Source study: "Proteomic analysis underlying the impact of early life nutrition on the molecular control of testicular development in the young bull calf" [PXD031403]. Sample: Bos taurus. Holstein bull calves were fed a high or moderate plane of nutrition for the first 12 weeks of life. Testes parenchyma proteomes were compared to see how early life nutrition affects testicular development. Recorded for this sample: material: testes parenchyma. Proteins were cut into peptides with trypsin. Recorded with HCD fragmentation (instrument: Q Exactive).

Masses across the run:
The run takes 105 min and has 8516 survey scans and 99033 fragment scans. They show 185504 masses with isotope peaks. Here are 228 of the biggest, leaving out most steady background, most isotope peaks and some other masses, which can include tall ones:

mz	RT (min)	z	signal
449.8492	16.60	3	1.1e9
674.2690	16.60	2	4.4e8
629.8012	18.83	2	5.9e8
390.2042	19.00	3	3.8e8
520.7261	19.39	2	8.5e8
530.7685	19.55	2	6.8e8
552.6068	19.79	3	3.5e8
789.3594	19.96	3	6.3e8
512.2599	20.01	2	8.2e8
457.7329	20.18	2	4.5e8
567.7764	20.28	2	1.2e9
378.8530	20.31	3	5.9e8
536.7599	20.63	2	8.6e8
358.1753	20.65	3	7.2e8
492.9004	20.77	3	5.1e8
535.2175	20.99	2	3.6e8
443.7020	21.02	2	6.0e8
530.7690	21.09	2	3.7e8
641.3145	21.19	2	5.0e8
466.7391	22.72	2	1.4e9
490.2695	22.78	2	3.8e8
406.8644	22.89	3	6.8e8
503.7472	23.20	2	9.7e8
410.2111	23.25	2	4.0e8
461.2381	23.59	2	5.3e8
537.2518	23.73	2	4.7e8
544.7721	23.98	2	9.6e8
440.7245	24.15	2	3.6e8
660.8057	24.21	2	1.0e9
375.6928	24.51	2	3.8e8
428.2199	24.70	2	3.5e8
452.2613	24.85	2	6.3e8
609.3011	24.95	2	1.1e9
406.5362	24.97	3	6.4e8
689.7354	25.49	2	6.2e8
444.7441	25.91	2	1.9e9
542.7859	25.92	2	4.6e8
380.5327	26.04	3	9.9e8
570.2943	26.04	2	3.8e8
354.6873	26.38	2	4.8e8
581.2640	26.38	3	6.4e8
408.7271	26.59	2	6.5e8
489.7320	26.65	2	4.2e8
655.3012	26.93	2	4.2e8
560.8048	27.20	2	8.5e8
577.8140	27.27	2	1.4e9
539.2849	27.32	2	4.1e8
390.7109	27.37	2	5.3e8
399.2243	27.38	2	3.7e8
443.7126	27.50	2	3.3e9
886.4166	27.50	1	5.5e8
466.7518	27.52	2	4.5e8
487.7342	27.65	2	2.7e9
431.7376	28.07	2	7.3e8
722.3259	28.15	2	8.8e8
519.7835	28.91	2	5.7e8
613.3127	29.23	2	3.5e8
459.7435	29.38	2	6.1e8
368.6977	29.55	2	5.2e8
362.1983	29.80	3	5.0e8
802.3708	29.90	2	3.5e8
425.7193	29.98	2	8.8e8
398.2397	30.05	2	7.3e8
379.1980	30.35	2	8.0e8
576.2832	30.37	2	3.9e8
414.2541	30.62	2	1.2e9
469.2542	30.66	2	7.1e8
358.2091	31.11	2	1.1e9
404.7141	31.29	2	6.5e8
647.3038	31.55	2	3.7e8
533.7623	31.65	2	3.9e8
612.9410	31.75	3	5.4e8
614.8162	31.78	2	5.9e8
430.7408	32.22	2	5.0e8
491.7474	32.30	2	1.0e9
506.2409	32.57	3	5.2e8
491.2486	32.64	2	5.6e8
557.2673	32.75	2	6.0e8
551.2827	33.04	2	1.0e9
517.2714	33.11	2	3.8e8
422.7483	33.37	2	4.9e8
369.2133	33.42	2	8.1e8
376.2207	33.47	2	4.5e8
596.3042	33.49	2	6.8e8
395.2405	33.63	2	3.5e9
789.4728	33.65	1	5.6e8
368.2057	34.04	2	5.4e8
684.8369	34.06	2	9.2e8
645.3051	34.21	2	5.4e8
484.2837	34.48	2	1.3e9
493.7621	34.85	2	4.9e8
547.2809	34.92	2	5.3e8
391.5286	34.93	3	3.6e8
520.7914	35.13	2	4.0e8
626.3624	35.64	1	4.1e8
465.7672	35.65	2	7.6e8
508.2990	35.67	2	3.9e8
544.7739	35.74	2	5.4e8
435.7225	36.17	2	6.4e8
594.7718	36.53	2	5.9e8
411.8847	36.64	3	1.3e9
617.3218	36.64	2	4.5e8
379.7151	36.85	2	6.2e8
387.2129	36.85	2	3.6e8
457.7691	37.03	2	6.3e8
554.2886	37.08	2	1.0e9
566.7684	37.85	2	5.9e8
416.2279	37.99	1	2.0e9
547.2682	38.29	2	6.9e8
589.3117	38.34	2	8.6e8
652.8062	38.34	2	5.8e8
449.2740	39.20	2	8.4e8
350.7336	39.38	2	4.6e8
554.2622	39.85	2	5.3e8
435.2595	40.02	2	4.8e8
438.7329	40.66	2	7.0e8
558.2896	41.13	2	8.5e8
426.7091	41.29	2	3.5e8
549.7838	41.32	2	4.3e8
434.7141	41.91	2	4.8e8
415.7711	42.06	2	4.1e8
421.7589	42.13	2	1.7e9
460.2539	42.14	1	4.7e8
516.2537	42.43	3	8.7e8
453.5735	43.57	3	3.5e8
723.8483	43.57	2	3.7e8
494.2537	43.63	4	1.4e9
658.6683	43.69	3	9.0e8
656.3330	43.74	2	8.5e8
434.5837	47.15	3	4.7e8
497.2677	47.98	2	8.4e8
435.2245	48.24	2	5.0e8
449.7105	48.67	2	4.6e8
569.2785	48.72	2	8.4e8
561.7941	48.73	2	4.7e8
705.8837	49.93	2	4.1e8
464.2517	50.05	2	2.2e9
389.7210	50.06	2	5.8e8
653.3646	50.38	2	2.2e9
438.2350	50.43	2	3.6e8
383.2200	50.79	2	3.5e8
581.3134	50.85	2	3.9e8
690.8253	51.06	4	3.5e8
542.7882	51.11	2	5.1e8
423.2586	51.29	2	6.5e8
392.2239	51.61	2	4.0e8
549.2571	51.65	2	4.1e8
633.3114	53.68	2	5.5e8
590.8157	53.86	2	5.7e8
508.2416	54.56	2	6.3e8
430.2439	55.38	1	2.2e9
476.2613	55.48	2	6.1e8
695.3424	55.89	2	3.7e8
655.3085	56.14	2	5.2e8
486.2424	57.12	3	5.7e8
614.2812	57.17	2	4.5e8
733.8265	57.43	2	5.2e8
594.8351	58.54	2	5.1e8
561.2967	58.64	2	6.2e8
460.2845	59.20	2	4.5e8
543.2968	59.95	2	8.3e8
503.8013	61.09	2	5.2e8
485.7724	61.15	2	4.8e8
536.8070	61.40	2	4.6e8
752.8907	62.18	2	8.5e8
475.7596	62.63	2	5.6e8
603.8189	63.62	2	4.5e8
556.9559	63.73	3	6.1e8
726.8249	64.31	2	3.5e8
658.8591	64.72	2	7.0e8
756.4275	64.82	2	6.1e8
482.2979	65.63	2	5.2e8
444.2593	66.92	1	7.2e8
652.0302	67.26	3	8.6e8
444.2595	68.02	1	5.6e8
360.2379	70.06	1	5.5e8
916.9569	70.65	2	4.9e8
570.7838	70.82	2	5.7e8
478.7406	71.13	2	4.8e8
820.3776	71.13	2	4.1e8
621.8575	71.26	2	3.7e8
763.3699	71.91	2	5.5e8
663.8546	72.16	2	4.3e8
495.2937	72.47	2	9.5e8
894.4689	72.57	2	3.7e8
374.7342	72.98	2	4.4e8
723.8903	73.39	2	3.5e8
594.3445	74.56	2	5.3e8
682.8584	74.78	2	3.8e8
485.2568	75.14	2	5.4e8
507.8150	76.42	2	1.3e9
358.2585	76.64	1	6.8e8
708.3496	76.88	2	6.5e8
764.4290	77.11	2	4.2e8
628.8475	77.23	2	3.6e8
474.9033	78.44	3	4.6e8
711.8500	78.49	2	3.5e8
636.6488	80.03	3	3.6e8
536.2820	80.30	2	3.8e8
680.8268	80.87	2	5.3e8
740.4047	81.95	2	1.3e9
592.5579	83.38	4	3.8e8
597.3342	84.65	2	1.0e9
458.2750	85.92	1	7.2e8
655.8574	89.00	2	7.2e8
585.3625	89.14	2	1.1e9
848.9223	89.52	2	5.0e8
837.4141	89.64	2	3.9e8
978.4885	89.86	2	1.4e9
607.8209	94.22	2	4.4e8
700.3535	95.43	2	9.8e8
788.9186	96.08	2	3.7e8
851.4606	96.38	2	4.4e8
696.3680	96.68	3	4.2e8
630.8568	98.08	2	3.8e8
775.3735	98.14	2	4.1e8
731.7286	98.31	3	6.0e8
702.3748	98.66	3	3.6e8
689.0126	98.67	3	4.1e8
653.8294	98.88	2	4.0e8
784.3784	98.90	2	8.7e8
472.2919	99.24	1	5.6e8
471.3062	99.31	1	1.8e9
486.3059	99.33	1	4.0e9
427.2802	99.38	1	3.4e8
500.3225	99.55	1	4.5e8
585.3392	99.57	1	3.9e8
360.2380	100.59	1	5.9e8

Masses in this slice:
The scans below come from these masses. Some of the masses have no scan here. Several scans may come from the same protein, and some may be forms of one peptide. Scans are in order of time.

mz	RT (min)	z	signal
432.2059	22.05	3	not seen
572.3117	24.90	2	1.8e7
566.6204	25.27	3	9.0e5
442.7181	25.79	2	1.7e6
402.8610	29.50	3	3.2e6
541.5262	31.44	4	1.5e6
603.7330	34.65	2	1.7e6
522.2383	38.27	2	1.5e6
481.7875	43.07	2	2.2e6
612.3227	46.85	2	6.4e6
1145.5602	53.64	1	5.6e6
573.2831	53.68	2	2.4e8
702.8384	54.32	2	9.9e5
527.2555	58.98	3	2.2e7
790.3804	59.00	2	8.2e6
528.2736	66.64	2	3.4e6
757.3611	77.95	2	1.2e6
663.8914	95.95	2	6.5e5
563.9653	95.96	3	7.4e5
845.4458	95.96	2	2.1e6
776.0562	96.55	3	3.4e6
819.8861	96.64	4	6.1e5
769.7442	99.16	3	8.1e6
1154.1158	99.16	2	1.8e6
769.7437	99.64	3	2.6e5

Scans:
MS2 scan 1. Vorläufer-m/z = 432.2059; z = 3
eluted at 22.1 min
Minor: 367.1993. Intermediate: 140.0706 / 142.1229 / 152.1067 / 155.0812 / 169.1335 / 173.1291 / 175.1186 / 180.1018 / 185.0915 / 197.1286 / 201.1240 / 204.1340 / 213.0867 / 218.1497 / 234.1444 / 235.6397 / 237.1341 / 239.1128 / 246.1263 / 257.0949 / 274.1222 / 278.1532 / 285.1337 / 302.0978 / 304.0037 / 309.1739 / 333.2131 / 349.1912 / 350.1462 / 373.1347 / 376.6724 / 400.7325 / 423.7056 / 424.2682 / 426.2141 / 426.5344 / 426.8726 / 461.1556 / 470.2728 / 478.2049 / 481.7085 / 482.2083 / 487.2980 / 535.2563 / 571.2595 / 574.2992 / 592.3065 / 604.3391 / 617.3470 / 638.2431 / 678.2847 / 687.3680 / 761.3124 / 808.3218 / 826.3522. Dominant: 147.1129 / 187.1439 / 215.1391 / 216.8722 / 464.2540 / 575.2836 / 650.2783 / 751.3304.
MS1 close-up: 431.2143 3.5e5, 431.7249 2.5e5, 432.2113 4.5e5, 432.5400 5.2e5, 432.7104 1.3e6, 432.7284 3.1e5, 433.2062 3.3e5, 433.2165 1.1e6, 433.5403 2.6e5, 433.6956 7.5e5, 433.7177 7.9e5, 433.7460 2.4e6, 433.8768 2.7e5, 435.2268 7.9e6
Shortlist: no confident match

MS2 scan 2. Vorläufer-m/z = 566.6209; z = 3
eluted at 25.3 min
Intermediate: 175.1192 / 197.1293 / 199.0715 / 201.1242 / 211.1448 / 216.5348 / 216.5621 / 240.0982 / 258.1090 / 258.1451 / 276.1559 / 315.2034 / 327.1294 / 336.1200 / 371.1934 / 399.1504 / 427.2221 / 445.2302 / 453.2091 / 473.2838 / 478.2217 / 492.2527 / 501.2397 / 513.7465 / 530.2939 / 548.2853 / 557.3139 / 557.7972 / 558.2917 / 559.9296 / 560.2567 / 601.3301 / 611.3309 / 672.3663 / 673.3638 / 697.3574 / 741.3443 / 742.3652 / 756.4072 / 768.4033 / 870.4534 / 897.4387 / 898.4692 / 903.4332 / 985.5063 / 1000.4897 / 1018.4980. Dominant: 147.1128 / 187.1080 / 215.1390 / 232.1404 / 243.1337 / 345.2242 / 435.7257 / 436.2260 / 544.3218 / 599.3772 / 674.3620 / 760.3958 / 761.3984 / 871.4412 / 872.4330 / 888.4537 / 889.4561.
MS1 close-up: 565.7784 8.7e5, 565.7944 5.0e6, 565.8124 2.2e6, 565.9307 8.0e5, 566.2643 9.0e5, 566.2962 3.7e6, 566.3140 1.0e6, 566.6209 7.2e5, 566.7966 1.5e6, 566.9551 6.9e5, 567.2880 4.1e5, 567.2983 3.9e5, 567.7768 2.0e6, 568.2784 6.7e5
Shortlist:
1) APRGDVTAEEAAGASPAK [90%]
Source protein: MARCKS-related protein (MARCKSL1, Q0VBZ9)
Fragment assignments:
147.1128 → y1
315.2034 → y3
530.2939 → y6
601.3301 → y7
672.3663 → y8
697.3574 → b7
768.4033 → b8
897.4387 → b9
513.7465 → b10²⁺
201.1242 → y2-NH3
Probable co-eluting peptide: LEQSEAQLGR (2+, m/z 565.79): y1 175.1192, y2 232.1404, b2 243.1337, y3 345.2242, b3 371.1934, y4 473.2838, y5 544.3218, y6 673.3638, y7 760.3958, y8 888.4537

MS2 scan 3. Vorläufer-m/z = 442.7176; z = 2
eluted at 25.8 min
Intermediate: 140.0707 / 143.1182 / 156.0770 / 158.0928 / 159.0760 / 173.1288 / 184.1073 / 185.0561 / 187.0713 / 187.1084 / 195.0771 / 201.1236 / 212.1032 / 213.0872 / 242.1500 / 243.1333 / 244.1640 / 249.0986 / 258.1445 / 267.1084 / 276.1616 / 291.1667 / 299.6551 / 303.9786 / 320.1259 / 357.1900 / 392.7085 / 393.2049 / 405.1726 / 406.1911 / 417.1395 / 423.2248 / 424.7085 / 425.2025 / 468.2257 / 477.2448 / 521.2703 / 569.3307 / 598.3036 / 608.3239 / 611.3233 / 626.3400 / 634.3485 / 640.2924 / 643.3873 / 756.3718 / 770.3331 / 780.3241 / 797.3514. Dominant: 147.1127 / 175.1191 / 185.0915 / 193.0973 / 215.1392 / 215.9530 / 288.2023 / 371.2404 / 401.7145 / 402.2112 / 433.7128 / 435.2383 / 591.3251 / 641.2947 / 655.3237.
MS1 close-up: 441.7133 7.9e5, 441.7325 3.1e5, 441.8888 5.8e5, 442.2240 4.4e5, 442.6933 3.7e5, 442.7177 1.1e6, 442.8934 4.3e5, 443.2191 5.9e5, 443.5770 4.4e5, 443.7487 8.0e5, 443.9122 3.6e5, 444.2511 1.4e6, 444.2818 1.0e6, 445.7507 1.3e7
Shortlist:
1) QTGYM(ox)LR [99%]
Source protein: Uncharacterized protein (LOC515570, F1MF76)
Fragment assignments:
175.1191 → y1
288.2023 → y2
435.2383 → y3
598.3036 → y4
299.6551 → y4²⁺
655.3237 → y5
756.3718 → y6
158.0928 → y1-NH3
371.2404 → y3-CH4SO
591.3251 → y5-CH4SO
212.1032 → b2-H2O
213.0872 → b2-NH3
433.7128 → parent-H2O²⁺

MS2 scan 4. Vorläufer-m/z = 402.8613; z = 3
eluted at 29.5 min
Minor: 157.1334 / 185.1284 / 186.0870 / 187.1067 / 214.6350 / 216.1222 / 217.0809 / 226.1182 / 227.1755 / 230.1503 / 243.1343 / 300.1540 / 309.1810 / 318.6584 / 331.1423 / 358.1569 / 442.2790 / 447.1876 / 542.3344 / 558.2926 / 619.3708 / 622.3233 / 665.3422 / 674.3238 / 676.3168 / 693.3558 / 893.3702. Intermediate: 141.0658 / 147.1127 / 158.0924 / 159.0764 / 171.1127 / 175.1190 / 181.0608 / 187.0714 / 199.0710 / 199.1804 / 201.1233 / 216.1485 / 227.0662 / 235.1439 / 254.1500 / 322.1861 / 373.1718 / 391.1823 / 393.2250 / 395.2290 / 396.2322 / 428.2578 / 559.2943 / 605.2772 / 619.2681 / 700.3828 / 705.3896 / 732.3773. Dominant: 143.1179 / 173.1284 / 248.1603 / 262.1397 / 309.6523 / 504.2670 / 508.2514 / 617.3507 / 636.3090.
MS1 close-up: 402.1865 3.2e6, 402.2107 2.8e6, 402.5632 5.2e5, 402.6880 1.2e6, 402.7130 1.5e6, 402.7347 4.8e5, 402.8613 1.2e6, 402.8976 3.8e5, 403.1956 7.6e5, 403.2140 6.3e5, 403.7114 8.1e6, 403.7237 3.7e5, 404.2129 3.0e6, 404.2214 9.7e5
Shortlist:
1) SLLGC(cam)APHQHS [60%]
Source protein: Hemopexin (HPX, Q3SZV7), if the peptide is right
Fragment assignments:
186.0870 → y3²⁺
605.2772 → y5
676.3168 → y6
893.3702 → y8
447.1876 → y8²⁺
201.1233 → b2
173.1284 → a2

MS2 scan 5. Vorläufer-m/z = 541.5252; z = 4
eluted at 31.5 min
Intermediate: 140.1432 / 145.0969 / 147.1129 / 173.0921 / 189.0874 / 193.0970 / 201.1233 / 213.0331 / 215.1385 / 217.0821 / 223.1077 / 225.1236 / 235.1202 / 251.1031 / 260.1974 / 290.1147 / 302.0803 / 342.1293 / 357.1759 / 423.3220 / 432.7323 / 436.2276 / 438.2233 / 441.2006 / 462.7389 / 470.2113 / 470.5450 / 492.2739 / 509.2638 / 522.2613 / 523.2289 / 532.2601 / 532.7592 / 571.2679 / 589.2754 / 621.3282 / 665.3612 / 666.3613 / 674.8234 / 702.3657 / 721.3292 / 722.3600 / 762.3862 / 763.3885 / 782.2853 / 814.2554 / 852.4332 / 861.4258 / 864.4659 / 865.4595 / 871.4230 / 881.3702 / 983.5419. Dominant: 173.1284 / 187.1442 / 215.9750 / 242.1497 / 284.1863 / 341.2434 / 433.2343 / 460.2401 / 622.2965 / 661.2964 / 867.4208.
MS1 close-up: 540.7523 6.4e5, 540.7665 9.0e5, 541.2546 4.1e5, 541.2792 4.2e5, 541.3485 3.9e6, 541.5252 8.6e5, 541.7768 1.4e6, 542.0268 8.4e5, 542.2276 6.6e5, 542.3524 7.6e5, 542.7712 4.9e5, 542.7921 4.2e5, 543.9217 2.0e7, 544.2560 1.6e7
Shortlist:
1) ATSTVPHHPHDPALIEPSEK [90%]
Source protein: Kinase (ITPKB, A0AAA9SKL1)
Fragment assignments:
147.1129 → y1
702.3657 → y6
983.5419 → y9
492.2739 → y9²⁺
173.0921 → b2
460.2401 → b5
674.8234 → b13²⁺
852.4332 → b16²⁺
571.2679 → y5-H2O
722.3600 → b14-H2O²⁺
145.0969 → a2

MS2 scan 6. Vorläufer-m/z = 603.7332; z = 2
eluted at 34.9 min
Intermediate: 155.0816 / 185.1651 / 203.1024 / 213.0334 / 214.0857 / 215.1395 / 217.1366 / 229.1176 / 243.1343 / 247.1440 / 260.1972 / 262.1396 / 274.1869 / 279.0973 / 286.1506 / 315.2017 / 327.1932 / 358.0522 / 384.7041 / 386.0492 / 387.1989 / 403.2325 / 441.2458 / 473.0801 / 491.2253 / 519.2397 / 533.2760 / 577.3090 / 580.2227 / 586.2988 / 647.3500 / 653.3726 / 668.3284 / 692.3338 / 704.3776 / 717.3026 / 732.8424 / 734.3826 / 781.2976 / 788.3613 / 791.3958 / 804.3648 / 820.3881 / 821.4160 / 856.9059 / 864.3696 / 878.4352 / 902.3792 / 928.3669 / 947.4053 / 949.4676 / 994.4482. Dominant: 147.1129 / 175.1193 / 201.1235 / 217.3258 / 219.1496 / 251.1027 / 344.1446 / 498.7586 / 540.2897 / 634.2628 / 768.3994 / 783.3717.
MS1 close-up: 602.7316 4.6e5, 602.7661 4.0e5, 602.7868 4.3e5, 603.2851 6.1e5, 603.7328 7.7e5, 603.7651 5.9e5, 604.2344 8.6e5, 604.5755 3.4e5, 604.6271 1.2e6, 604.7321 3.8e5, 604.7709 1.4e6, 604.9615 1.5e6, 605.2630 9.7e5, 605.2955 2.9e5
Shortlist:
1) DYFM(ox)SC(cam)PN(deam)R [75%]
Source protein: Hemopexin (HPX, Q3SZV7), if the peptide is right
Fragment assignments:
175.1193 → y1
387.1989 → y3
634.2628 → y5
781.2976 → y6
928.3669 → y7
279.0973 → b2
717.3026 → y6-CH4SO
864.3696 → y7-CH4SO
251.1027 → a2

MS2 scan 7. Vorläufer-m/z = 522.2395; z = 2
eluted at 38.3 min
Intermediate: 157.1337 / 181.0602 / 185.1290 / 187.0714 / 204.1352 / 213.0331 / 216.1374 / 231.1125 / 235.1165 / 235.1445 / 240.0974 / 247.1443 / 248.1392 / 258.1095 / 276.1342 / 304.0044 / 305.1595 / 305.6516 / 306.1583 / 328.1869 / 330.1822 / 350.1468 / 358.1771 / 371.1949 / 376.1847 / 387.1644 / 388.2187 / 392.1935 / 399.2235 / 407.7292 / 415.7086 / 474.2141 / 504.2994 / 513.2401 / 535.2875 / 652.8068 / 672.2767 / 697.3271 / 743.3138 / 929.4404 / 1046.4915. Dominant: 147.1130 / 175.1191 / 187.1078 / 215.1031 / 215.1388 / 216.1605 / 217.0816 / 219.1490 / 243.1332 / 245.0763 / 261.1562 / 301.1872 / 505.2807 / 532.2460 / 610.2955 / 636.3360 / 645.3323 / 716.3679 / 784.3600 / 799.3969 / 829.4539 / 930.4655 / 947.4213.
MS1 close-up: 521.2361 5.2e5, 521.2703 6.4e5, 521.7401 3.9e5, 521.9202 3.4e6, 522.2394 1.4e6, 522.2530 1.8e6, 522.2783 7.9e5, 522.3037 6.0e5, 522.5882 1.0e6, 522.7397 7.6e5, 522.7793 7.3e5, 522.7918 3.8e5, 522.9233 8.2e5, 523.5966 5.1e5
Shortlist:
1) DEYTFSPGK [99%]
Source protein: DNA topoisomerase 2 (TOP2B, A0AAA9T1Q6)
Fragment assignments:
147.1130 → y1
204.1352 → y2
301.1872 → y3
388.2187 → y4
535.2875 → y5
636.3360 → y6
799.3969 → y7
245.0763 → b2
187.1078 → y2-NH3
371.1949 → y4-NH3
217.0816 → a2
Probable co-eluting peptide: IEQFVYSSPHDNK (3+, m/z 521.92): b2 243.1332, y2 261.1562, y3 376.1847, y4 513.2401, y5 610.2955, y6 697.3271, y7 784.3600, y8 947.4213, y9 1046.4915

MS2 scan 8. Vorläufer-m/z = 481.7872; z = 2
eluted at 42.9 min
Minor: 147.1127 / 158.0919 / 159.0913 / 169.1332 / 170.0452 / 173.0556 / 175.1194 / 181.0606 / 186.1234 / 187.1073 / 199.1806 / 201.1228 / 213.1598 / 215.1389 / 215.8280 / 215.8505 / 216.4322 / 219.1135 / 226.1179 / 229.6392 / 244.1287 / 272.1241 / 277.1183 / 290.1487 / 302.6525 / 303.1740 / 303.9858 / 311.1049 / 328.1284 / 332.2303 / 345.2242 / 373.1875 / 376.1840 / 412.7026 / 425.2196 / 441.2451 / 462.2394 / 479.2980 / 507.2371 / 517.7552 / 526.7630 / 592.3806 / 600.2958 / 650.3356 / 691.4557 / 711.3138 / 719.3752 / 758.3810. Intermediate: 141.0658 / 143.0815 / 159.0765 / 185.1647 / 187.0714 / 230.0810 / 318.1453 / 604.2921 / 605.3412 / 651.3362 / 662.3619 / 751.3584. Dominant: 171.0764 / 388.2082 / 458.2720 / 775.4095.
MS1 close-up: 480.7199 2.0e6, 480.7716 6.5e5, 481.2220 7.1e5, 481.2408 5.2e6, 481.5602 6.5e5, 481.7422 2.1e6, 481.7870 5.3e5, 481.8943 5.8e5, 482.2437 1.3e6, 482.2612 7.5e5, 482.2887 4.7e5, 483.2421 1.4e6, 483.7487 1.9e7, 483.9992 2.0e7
Shortlist: unassigned

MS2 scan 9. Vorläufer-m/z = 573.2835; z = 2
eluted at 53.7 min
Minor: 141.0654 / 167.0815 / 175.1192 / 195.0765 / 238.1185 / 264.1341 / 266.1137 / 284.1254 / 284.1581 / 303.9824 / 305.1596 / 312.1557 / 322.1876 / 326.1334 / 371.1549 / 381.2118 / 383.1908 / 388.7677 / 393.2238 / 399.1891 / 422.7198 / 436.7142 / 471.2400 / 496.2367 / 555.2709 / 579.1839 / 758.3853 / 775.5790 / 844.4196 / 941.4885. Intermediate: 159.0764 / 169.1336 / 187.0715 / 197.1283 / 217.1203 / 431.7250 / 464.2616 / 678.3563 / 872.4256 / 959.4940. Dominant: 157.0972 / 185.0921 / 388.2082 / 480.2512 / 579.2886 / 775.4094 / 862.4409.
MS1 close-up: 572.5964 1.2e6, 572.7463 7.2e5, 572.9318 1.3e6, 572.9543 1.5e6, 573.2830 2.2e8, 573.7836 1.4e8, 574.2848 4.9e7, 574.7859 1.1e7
Shortlist:
1) DAPSPVDAAFR [99%]
Source protein: Hemopexin (HPX, Q3SZV7)
Fragment assignments:
175.1192 → y1
322.1876 → y2
393.2238 → y3
464.2616 → y4
579.2886 → y5
678.3563 → y6
775.4094 → y7
388.2082 → y7²⁺
862.4409 → y8
431.7250 → y8²⁺
959.4940 → y9
480.2512 → y9²⁺
187.0715 → b2
284.1254 → b3
371.1549 → b4
305.1596 → y2-NH3
758.3853 → y7-NH3
422.7198 → y8-H2O²⁺
941.4885 → y9-H2O
266.1137 → b3-H2O
159.0764 → a2
157.0972 → int PS-CO
167.0815 → int PS-H2O
169.1336 → int PV-CO
185.0921 → int PS
197.1283 → int PV
284.1581 → int SPV
312.1557 → int PVD
381.2118 → int PSPV
383.1908 → int PVDA
399.1891 → int SPVD
496.2367 → int PSPVD

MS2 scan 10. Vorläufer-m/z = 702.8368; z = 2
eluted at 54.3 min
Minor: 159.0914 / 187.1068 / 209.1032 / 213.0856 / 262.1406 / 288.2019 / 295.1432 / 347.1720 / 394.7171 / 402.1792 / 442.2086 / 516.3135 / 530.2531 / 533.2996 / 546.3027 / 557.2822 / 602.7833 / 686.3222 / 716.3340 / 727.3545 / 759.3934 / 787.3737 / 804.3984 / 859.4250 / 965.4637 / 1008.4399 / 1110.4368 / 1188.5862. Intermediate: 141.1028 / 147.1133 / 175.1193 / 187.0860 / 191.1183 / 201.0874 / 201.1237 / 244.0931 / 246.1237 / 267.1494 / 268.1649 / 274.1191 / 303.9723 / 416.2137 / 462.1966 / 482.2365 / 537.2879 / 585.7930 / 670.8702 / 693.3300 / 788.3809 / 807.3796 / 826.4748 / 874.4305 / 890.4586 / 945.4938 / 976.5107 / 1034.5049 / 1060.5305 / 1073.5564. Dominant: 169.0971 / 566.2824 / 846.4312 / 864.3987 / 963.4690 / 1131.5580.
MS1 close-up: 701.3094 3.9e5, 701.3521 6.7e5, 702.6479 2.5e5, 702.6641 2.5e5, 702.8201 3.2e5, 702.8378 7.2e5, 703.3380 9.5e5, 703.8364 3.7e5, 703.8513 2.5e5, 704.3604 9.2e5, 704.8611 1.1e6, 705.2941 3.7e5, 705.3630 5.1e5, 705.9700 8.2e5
Shortlist:
1) SWPAVGNC(cam)SSAIR [99%]
Source protein: Hemopexin (HPX, Q3SZV7)
Fragment assignments:
175.1193 → y1
288.2019 → y2
533.2996 → y5
693.3300 → y6
347.1720 → y6²⁺
807.3796 → y7
864.3987 → y8
963.4690 → y9
482.2365 → y9²⁺
1034.5049 → y10
1131.5580 → y11
566.2824 → y11²⁺
274.1191 → b2
442.2086 → b4
557.2822 → y11-H2O²⁺
246.1237 → a2
141.1028 → int PA-CO
169.0971 → int PA
268.1649 → int PAV
159.0914 → immonium W

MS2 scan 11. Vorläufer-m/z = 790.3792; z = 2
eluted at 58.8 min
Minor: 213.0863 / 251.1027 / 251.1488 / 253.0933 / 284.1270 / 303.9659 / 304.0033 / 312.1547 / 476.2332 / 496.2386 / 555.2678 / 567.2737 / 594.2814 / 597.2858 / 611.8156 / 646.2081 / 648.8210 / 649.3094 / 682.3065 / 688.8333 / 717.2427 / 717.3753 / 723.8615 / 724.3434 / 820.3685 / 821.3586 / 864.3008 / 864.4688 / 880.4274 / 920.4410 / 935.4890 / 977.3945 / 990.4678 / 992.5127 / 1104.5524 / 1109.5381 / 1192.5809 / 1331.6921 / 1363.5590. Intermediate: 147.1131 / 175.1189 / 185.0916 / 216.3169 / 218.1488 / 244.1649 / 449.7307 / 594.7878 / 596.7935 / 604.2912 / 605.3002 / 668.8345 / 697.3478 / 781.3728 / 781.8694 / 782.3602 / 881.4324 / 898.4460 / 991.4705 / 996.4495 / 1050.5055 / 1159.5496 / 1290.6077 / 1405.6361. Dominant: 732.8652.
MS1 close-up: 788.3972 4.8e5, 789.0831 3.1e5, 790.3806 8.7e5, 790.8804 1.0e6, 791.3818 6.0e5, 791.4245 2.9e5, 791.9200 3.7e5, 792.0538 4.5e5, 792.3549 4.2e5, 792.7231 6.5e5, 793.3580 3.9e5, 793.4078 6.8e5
Compared with scan 9, this peptide measures about 434.19 Da heavier. Recurring here: that scan's b3 and y1. Shifted by that mass, divided by the ion's charge: scan 9's y4 to 898.4460 (y7 here), y7²⁺ to 605.3002 (y10²⁺ here), y8²⁺ to 648.8210 (y11²⁺ here), y9²⁺ to 697.3478 (y12²⁺ here).
Shortlist:
1) DAPSPVDAAFRYDR [99%]
Source protein: Hemopexin (HPX, Q3SZV7)
Fragment assignments:
175.1189 → y1
898.4460 → y7
449.7307 → y7²⁺
605.3002 → y10²⁺
648.8210 → y11²⁺
697.3478 → y12²⁺
732.8652 → y13²⁺
284.1270 → b3
567.2737 → b6
682.3065 → b7
1290.6077 → b12
1405.6361 → b13
881.4324 → y7-NH3
996.4495 → y8-NH3
1192.5809 → y10-NH3
596.7935 → y10-NH3²⁺
688.8333 → y12-NH3²⁺
723.8615 → y13-H2O²⁺
724.3434 → y13-NH3²⁺
1109.5381 → b11-H2O
555.2678 → b11-H2O²⁺
781.3728 → parent-H2O²⁺
781.8694 → parent-NH3²⁺
185.0916 → int PS
312.1547 → int PVD
496.2386 → int PSPVD

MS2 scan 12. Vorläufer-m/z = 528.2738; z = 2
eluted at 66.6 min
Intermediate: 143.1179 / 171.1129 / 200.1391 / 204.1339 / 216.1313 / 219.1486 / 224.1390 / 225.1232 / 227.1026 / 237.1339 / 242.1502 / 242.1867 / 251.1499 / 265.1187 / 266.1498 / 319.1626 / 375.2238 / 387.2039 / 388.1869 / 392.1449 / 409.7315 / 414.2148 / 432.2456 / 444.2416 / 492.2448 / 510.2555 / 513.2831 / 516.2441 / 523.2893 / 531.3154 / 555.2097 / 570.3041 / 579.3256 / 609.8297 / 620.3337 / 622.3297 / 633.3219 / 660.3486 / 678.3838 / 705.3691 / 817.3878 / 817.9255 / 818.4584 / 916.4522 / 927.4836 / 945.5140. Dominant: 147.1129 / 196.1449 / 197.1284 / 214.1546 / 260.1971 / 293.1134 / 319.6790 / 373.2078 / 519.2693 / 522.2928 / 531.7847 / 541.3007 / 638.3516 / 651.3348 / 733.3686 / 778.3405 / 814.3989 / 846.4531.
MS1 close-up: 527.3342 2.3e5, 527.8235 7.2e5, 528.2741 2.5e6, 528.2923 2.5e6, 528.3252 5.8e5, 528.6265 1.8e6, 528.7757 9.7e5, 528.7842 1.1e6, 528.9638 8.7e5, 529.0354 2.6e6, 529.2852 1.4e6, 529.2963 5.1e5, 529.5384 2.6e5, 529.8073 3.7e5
Shortlist:
1) QLYEFDIK [99%]
Source protein: N-acetylglucosamine-6-sulfatase (GNS, Q1LZH9)
Fragment assignments:
147.1129 → y1
260.1971 → y2
375.2238 → y3
522.2928 → y4
651.3348 → y5
814.3989 → y6
927.4836 → y7
242.1502 → b2
242.1867 → y2-H2O
633.3219 → y5-H2O
224.1390 → b2-H2O
225.1232 → b2-NH3
387.2039 → b3-H2O
388.1869 → b3-NH3
516.2441 → b4-H2O
778.3405 → b6-H2O
214.1546 → a2
519.2693 → parent-H2O²⁺
392.1449 → int EFD
555.2097 → int YEFD

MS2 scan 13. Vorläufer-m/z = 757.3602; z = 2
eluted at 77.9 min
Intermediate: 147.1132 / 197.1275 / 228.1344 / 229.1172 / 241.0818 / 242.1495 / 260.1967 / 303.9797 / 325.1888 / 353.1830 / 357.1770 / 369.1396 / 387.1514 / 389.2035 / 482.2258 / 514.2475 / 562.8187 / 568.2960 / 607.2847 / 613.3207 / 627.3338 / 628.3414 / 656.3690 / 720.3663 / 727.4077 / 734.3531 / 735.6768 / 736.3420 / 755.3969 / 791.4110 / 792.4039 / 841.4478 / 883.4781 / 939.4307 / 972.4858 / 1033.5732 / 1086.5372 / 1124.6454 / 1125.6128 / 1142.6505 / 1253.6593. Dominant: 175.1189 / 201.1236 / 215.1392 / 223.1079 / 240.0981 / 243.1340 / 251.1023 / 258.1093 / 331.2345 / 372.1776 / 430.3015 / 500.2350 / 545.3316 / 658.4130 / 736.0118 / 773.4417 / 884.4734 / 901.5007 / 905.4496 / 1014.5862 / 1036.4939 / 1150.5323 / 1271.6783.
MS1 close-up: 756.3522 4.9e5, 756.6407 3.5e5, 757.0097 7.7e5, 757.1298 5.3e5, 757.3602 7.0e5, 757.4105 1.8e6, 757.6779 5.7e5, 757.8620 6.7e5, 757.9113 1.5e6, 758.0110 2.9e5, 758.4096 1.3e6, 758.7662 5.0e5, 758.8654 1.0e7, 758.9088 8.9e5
Shortlist:
1) SYLNMNAIM(ox)DAVR [99%]
Source protein: Propionyl-CoA carboxylase alpha chain, mitochondrial (PCCA, A0A3Q1LYL5)
Fragment assignments:
175.1189 → y1
607.2847 → y5
720.3663 → y6
791.4110 → y7
905.4496 → y8
1036.4939 → y9
1150.5323 → y10
251.1023 → b2
656.3690 → y6-CH4SO
727.4077 → y7-CH4SO
841.4478 → y8-CH4SO
972.4858 → y9-CH4SO
1086.5372 → y10-CH4SO
223.1079 → a2
Probable co-eluting peptide: LEEQLQDLDVALK (2+, m/z 757.41): y1 147.1132, b2 243.1340, y2 260.1967, y3 331.2345, b3 372.1776, y4 430.3015, b4 500.2350, y5 545.3316, b5 613.3207, y6 658.4130, y7 773.4417, y8 901.5007, y9 1014.5862, y11 1271.6783

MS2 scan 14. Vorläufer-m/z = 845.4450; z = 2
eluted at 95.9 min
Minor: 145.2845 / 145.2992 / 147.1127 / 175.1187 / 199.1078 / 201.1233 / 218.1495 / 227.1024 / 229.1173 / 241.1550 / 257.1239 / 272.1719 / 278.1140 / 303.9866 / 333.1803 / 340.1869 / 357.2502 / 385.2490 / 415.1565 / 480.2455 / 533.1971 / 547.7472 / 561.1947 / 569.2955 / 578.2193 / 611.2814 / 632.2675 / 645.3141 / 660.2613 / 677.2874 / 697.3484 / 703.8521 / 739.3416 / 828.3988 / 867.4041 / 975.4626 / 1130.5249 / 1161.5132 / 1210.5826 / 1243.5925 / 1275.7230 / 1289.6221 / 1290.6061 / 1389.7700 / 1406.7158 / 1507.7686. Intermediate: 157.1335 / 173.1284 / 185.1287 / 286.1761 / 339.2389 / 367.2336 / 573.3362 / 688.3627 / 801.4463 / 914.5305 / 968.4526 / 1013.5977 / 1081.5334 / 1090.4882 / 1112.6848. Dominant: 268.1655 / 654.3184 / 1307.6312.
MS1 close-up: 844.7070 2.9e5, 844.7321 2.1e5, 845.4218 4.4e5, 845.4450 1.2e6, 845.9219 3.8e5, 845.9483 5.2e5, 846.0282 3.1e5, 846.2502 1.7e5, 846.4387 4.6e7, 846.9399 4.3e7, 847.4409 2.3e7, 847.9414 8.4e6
Shortlist:
1) DGQNYVVLLDSTLPR [99%]
Source protein: Uncharacterized protein (LOC515570, F1MF76)
Fragment assignments:
175.1187 → y1
272.1719 → y2
573.3362 → y5
688.3627 → y6
801.4463 → y7
914.5305 → y8
1013.5977 → y9
1275.7230 → y11
1389.7700 → y12
415.1565 → b4
578.2193 → b5
677.2874 → b6
561.1947 → b5-NH3
660.2613 → b6-NH3
Probable co-eluting peptide: ALTVPELTQQMFDAK (2+, m/z 846.44): y1 147.1127, b2 185.1287, y2 218.1495, b3 286.1761, y4 480.2455, y5 611.2814, y6 739.3416, y7 867.4041, y8 968.4526, y9 1081.5334, y10 1210.5826, y11 1307.6312

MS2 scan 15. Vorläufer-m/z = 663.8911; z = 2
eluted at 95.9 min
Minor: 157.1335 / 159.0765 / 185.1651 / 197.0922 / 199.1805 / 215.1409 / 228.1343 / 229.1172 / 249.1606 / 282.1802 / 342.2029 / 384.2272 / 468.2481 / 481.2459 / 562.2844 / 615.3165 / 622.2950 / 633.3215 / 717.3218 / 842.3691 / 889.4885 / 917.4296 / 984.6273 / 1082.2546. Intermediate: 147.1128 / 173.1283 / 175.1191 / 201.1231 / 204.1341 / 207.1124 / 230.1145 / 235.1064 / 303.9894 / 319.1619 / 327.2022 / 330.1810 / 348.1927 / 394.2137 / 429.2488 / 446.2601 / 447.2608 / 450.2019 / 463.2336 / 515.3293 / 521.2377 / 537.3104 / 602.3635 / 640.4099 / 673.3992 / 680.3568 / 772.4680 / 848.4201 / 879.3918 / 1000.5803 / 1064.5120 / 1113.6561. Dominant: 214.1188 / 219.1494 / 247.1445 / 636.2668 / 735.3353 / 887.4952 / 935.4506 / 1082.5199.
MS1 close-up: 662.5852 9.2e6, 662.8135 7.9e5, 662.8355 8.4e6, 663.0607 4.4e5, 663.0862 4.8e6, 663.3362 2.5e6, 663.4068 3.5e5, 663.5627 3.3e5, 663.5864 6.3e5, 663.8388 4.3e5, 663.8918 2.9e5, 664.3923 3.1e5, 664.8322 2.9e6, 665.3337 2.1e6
Shortlist:
1) VNILDVASGAVLR [99%]
Source protein: Transducin beta-like protein 3 (TBL3, Q2KJJ5)
Fragment assignments:
175.1191 → y1
515.3293 → y5
602.3635 → y6
673.3992 → y7
772.4680 → y8
887.4952 → y9
1000.5803 → y10
1113.6561 → y11
214.1188 → b2
327.2022 → b3
197.0922 → b2-NH3
228.1343 → int GAV
342.2029 → int ILD

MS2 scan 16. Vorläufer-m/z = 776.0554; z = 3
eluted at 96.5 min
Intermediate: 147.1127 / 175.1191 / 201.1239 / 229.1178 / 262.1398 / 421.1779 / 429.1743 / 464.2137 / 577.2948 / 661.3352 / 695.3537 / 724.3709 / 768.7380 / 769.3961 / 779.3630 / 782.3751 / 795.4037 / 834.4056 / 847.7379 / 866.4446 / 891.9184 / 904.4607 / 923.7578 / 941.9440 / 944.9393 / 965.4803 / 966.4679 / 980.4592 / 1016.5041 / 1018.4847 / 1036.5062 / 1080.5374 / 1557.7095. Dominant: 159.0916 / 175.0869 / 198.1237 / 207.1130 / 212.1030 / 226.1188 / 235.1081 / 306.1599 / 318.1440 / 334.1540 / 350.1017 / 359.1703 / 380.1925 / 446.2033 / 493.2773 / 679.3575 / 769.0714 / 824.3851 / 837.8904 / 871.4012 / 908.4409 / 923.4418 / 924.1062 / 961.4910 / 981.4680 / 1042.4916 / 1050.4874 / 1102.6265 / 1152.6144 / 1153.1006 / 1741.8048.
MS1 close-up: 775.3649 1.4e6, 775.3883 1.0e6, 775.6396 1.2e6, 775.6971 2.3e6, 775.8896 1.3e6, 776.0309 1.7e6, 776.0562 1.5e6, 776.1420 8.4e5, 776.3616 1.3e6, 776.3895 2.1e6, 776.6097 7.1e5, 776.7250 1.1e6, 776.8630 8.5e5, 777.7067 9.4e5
Shortlist:
1) IEHLWPQGPSTVDAAFLW(ox)DK [90%]
Source protein: Hemopexin (HPX, Q3SZV7)
Fragment assignments:
147.1127 → y1
262.1398 → y2
464.2137 → y3
577.2948 → y4
724.3709 → y5
795.4037 → y6
866.4446 → y7
981.4680 → y8
1080.5374 → y9
380.1925 → b3
493.2773 → b4
679.3575 → b5
904.4607 → b7
961.4910 → b8
446.2033 → y3-H2O
908.4409 → y16-H2O²⁺
965.4803 → y17-NH3²⁺
159.0916 → immonium W

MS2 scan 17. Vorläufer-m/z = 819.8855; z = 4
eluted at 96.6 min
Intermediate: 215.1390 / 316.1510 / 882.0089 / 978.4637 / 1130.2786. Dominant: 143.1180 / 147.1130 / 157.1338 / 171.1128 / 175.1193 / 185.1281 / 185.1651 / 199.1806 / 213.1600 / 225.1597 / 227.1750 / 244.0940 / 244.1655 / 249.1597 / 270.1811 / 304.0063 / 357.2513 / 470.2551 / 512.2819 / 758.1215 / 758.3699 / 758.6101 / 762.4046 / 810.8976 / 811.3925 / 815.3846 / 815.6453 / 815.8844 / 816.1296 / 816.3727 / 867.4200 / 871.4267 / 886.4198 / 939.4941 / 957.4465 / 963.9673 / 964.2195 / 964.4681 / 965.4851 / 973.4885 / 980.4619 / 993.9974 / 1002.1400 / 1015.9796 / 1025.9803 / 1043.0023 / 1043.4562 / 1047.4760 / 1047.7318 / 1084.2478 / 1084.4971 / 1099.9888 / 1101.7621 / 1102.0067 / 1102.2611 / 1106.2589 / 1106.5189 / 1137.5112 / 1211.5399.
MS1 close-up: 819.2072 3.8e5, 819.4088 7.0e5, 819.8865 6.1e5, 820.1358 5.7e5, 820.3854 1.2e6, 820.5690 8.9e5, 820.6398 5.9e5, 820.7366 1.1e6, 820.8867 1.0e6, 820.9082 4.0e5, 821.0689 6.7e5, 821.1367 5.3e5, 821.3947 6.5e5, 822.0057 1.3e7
Shortlist:
1) C(cam)SPHLVLSALLSDN(deam)HSATYAFSENHYWR [40%]
Source protein: Hemopexin (HPX, Q3SZV7), if the peptide is right
Fragment assignments:
175.1193 → y1
816.3727 → y13²⁺
1043.4562 → y17²⁺
1099.9888 → y18²⁺
758.1215 → y26⁴⁺
965.4851 → b9
886.4198 → y6-H2O
1025.9803 → b19-NH3²⁺
815.3846 → parent-H2O⁴⁺
815.6453 → parent-NH3⁴⁺
758.3699 → y26⁴⁺+i

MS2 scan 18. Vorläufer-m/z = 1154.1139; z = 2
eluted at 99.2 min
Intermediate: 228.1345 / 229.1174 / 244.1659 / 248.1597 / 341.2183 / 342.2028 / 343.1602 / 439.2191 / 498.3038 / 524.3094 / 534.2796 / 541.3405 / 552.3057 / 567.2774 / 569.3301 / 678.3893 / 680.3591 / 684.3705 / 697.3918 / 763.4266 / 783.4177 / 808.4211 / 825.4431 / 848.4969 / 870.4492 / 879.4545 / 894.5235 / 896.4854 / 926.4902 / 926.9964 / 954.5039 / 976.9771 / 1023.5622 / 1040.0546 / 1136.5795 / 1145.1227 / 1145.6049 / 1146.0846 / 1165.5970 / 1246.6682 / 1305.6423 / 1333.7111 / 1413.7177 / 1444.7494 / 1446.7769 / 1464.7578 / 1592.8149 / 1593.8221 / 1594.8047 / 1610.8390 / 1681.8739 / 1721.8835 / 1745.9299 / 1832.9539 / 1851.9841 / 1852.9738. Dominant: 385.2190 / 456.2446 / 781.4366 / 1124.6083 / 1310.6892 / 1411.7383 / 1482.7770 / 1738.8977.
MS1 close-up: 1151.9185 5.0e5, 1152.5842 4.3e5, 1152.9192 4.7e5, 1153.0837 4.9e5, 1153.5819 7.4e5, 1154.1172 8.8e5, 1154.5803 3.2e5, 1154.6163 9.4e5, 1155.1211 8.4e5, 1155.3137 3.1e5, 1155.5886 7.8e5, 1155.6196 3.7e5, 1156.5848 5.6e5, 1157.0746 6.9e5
Shortlist:
1) LDLNLGAQATWTELPWLHTK [99%]
Source protein: Hemopexin (HPX, Q3SZV7)
Fragment assignments:
248.1597 → y2
385.2190 → y3
498.3038 → y4
781.4366 → y6
894.5235 → y7
1023.5622 → y8
1124.6083 → y9
1310.6892 → y10
1411.7383 → y11
1482.7770 → y12
1610.8390 → y13
1681.8739 → y14
1738.8977 → y15
1851.9841 → y16
926.4902 → y16²⁺
1040.0546 → y18²⁺
229.1174 → b2
342.2028 → b3
456.2446 → b4
569.3301 → b5
697.3918 → b7
825.4431 → b8
896.4854 → b9
1413.7177 → b13
763.4266 → y6-H2O
1464.7578 → y12-H2O
1592.8149 → y13-H2O
1593.8221 → y13-NH3
1721.8835 → y15-NH3
439.2191 → b4-NH3
552.3057 → b5-NH3
680.3591 → b7-NH3
808.4211 → b8-NH3
879.4545 → b9-NH3
1165.5970 → b11-H2O
1145.6049 → parent-NH3²⁺
228.1345 → int LN
341.2183 → int LNL
343.1602 → int DLN
534.2796 → int PWLH
926.9964 → y16²⁺+i
1852.9738 → y16+i

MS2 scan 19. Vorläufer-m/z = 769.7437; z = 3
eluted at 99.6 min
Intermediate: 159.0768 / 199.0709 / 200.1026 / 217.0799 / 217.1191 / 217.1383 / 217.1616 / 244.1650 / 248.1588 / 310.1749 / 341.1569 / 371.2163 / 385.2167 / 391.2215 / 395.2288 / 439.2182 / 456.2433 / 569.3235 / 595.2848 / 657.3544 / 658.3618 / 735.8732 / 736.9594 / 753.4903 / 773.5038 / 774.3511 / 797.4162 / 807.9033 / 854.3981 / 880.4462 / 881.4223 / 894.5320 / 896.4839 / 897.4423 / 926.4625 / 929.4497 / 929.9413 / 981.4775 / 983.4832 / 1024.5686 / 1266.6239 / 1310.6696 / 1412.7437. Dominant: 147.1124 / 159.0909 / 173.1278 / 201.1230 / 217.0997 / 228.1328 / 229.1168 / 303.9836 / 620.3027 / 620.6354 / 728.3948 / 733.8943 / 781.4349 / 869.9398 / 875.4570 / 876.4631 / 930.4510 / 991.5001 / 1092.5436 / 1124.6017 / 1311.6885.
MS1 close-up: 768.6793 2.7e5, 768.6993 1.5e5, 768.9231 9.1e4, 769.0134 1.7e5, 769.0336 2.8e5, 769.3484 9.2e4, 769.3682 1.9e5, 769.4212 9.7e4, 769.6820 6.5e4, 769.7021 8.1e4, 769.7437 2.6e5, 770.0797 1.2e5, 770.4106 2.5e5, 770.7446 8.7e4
The same neutral mass as scan 18, in a different charge state and at about the same time. Shared peaks include scan 18's b5, b9, y2, y3, y6, y7, y9 and y10.
Shortlist:
1) LDLNLGAQATWTELPWLHTK [99%]
Source protein: Hemopexin (HPX, Q3SZV7)
Fragment assignments:
147.1124 → y1
248.1588 → y2
385.2167 → y3
781.4349 → y6
391.2215 → y6²⁺
894.5320 → y7
1124.6017 → y9
1310.6696 → y10
869.9398 → y15²⁺
229.1168 → b2
456.2433 → b4
569.3235 → b5
896.4839 → b9
797.4162 → y13-NH3²⁺
439.2182 → b4-NH3
1266.6239 → b12-H2O
201.1230 → a2
159.0909 → immonium W
Probable co-eluting peptide: GTSVDGHSLASSNTDFAFSLYK (3+, m/z 768.70): b2 159.0768, y2 310.1749, y5 657.3544, y6 728.3948, b9 854.3981, y7 875.4570

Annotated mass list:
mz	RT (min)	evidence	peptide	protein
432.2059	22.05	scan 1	unlabelled	-
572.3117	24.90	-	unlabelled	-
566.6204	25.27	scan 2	APRGDVTAEEAAGASPAK	MARCKSL1
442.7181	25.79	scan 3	QTGYM(ox)LR	Uncharacterized protein (F1MF76)
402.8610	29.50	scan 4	SLLGC(cam)APHQHS (uncertain)	HPX, if the peptide is right
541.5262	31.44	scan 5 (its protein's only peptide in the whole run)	ATSTVPHHPHDPALIEPSEK	ITPKB (rests on one peptide)
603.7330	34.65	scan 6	DYFM(ox)SC(cam)PN(deam)R (uncertain)	HPX, if the peptide is right
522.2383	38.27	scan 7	DEYTFSPGK	TOP2B
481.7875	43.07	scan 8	unlabelled	-
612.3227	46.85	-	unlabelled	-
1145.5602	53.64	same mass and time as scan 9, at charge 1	DAPSPVDAAFR	HPX
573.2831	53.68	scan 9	DAPSPVDAAFR	HPX
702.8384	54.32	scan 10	SWPAVGNC(cam)SSAIR	HPX
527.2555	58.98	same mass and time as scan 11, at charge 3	DAPSPVDAAFRYDR	HPX
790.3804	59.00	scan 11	DAPSPVDAAFRYDR	HPX
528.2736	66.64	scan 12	QLYEFDIK	GNS
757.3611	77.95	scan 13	SYLNMNAIM(ox)DAVR	PCCA
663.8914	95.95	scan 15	VNILDVASGAVLR	TBL3
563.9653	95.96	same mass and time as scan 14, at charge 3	DGQNYVVLLDSTLPR	Uncharacterized protein (F1MF76)
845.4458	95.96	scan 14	DGQNYVVLLDSTLPR	Uncharacterized protein (F1MF76)
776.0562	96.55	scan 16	IEHLWPQGPSTVDAAFLW(ox)DK	HPX
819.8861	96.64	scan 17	C(cam)SPHLVLSALLSDN(deam)HSATYAFSENHYWR (only a guess)	HPX, if the peptide is right
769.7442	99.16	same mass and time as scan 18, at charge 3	LDLNLGAQATWTELPWLHTK	HPX
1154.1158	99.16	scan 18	LDLNLGAQATWTELPWLHTK	HPX
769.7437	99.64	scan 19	LDLNLGAQATWTELPWLHTK	HPX

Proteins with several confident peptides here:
- Scans 3 and 14: 2 peptides of Uncharacterized protein (LOC515570, F1MF76). These scans cover residues 587-593 and 1106-1120 of its 1222 residues.
- Scans 9, 10, 11, 16, 18 and 19: 5 peptides of Hemopexin (HPX, Q3SZV7). These scans cover residues 94-107, 182-194, 290-309 and 376-395 of its 459 residues. Scans 4, 6 and 17 may belong here too.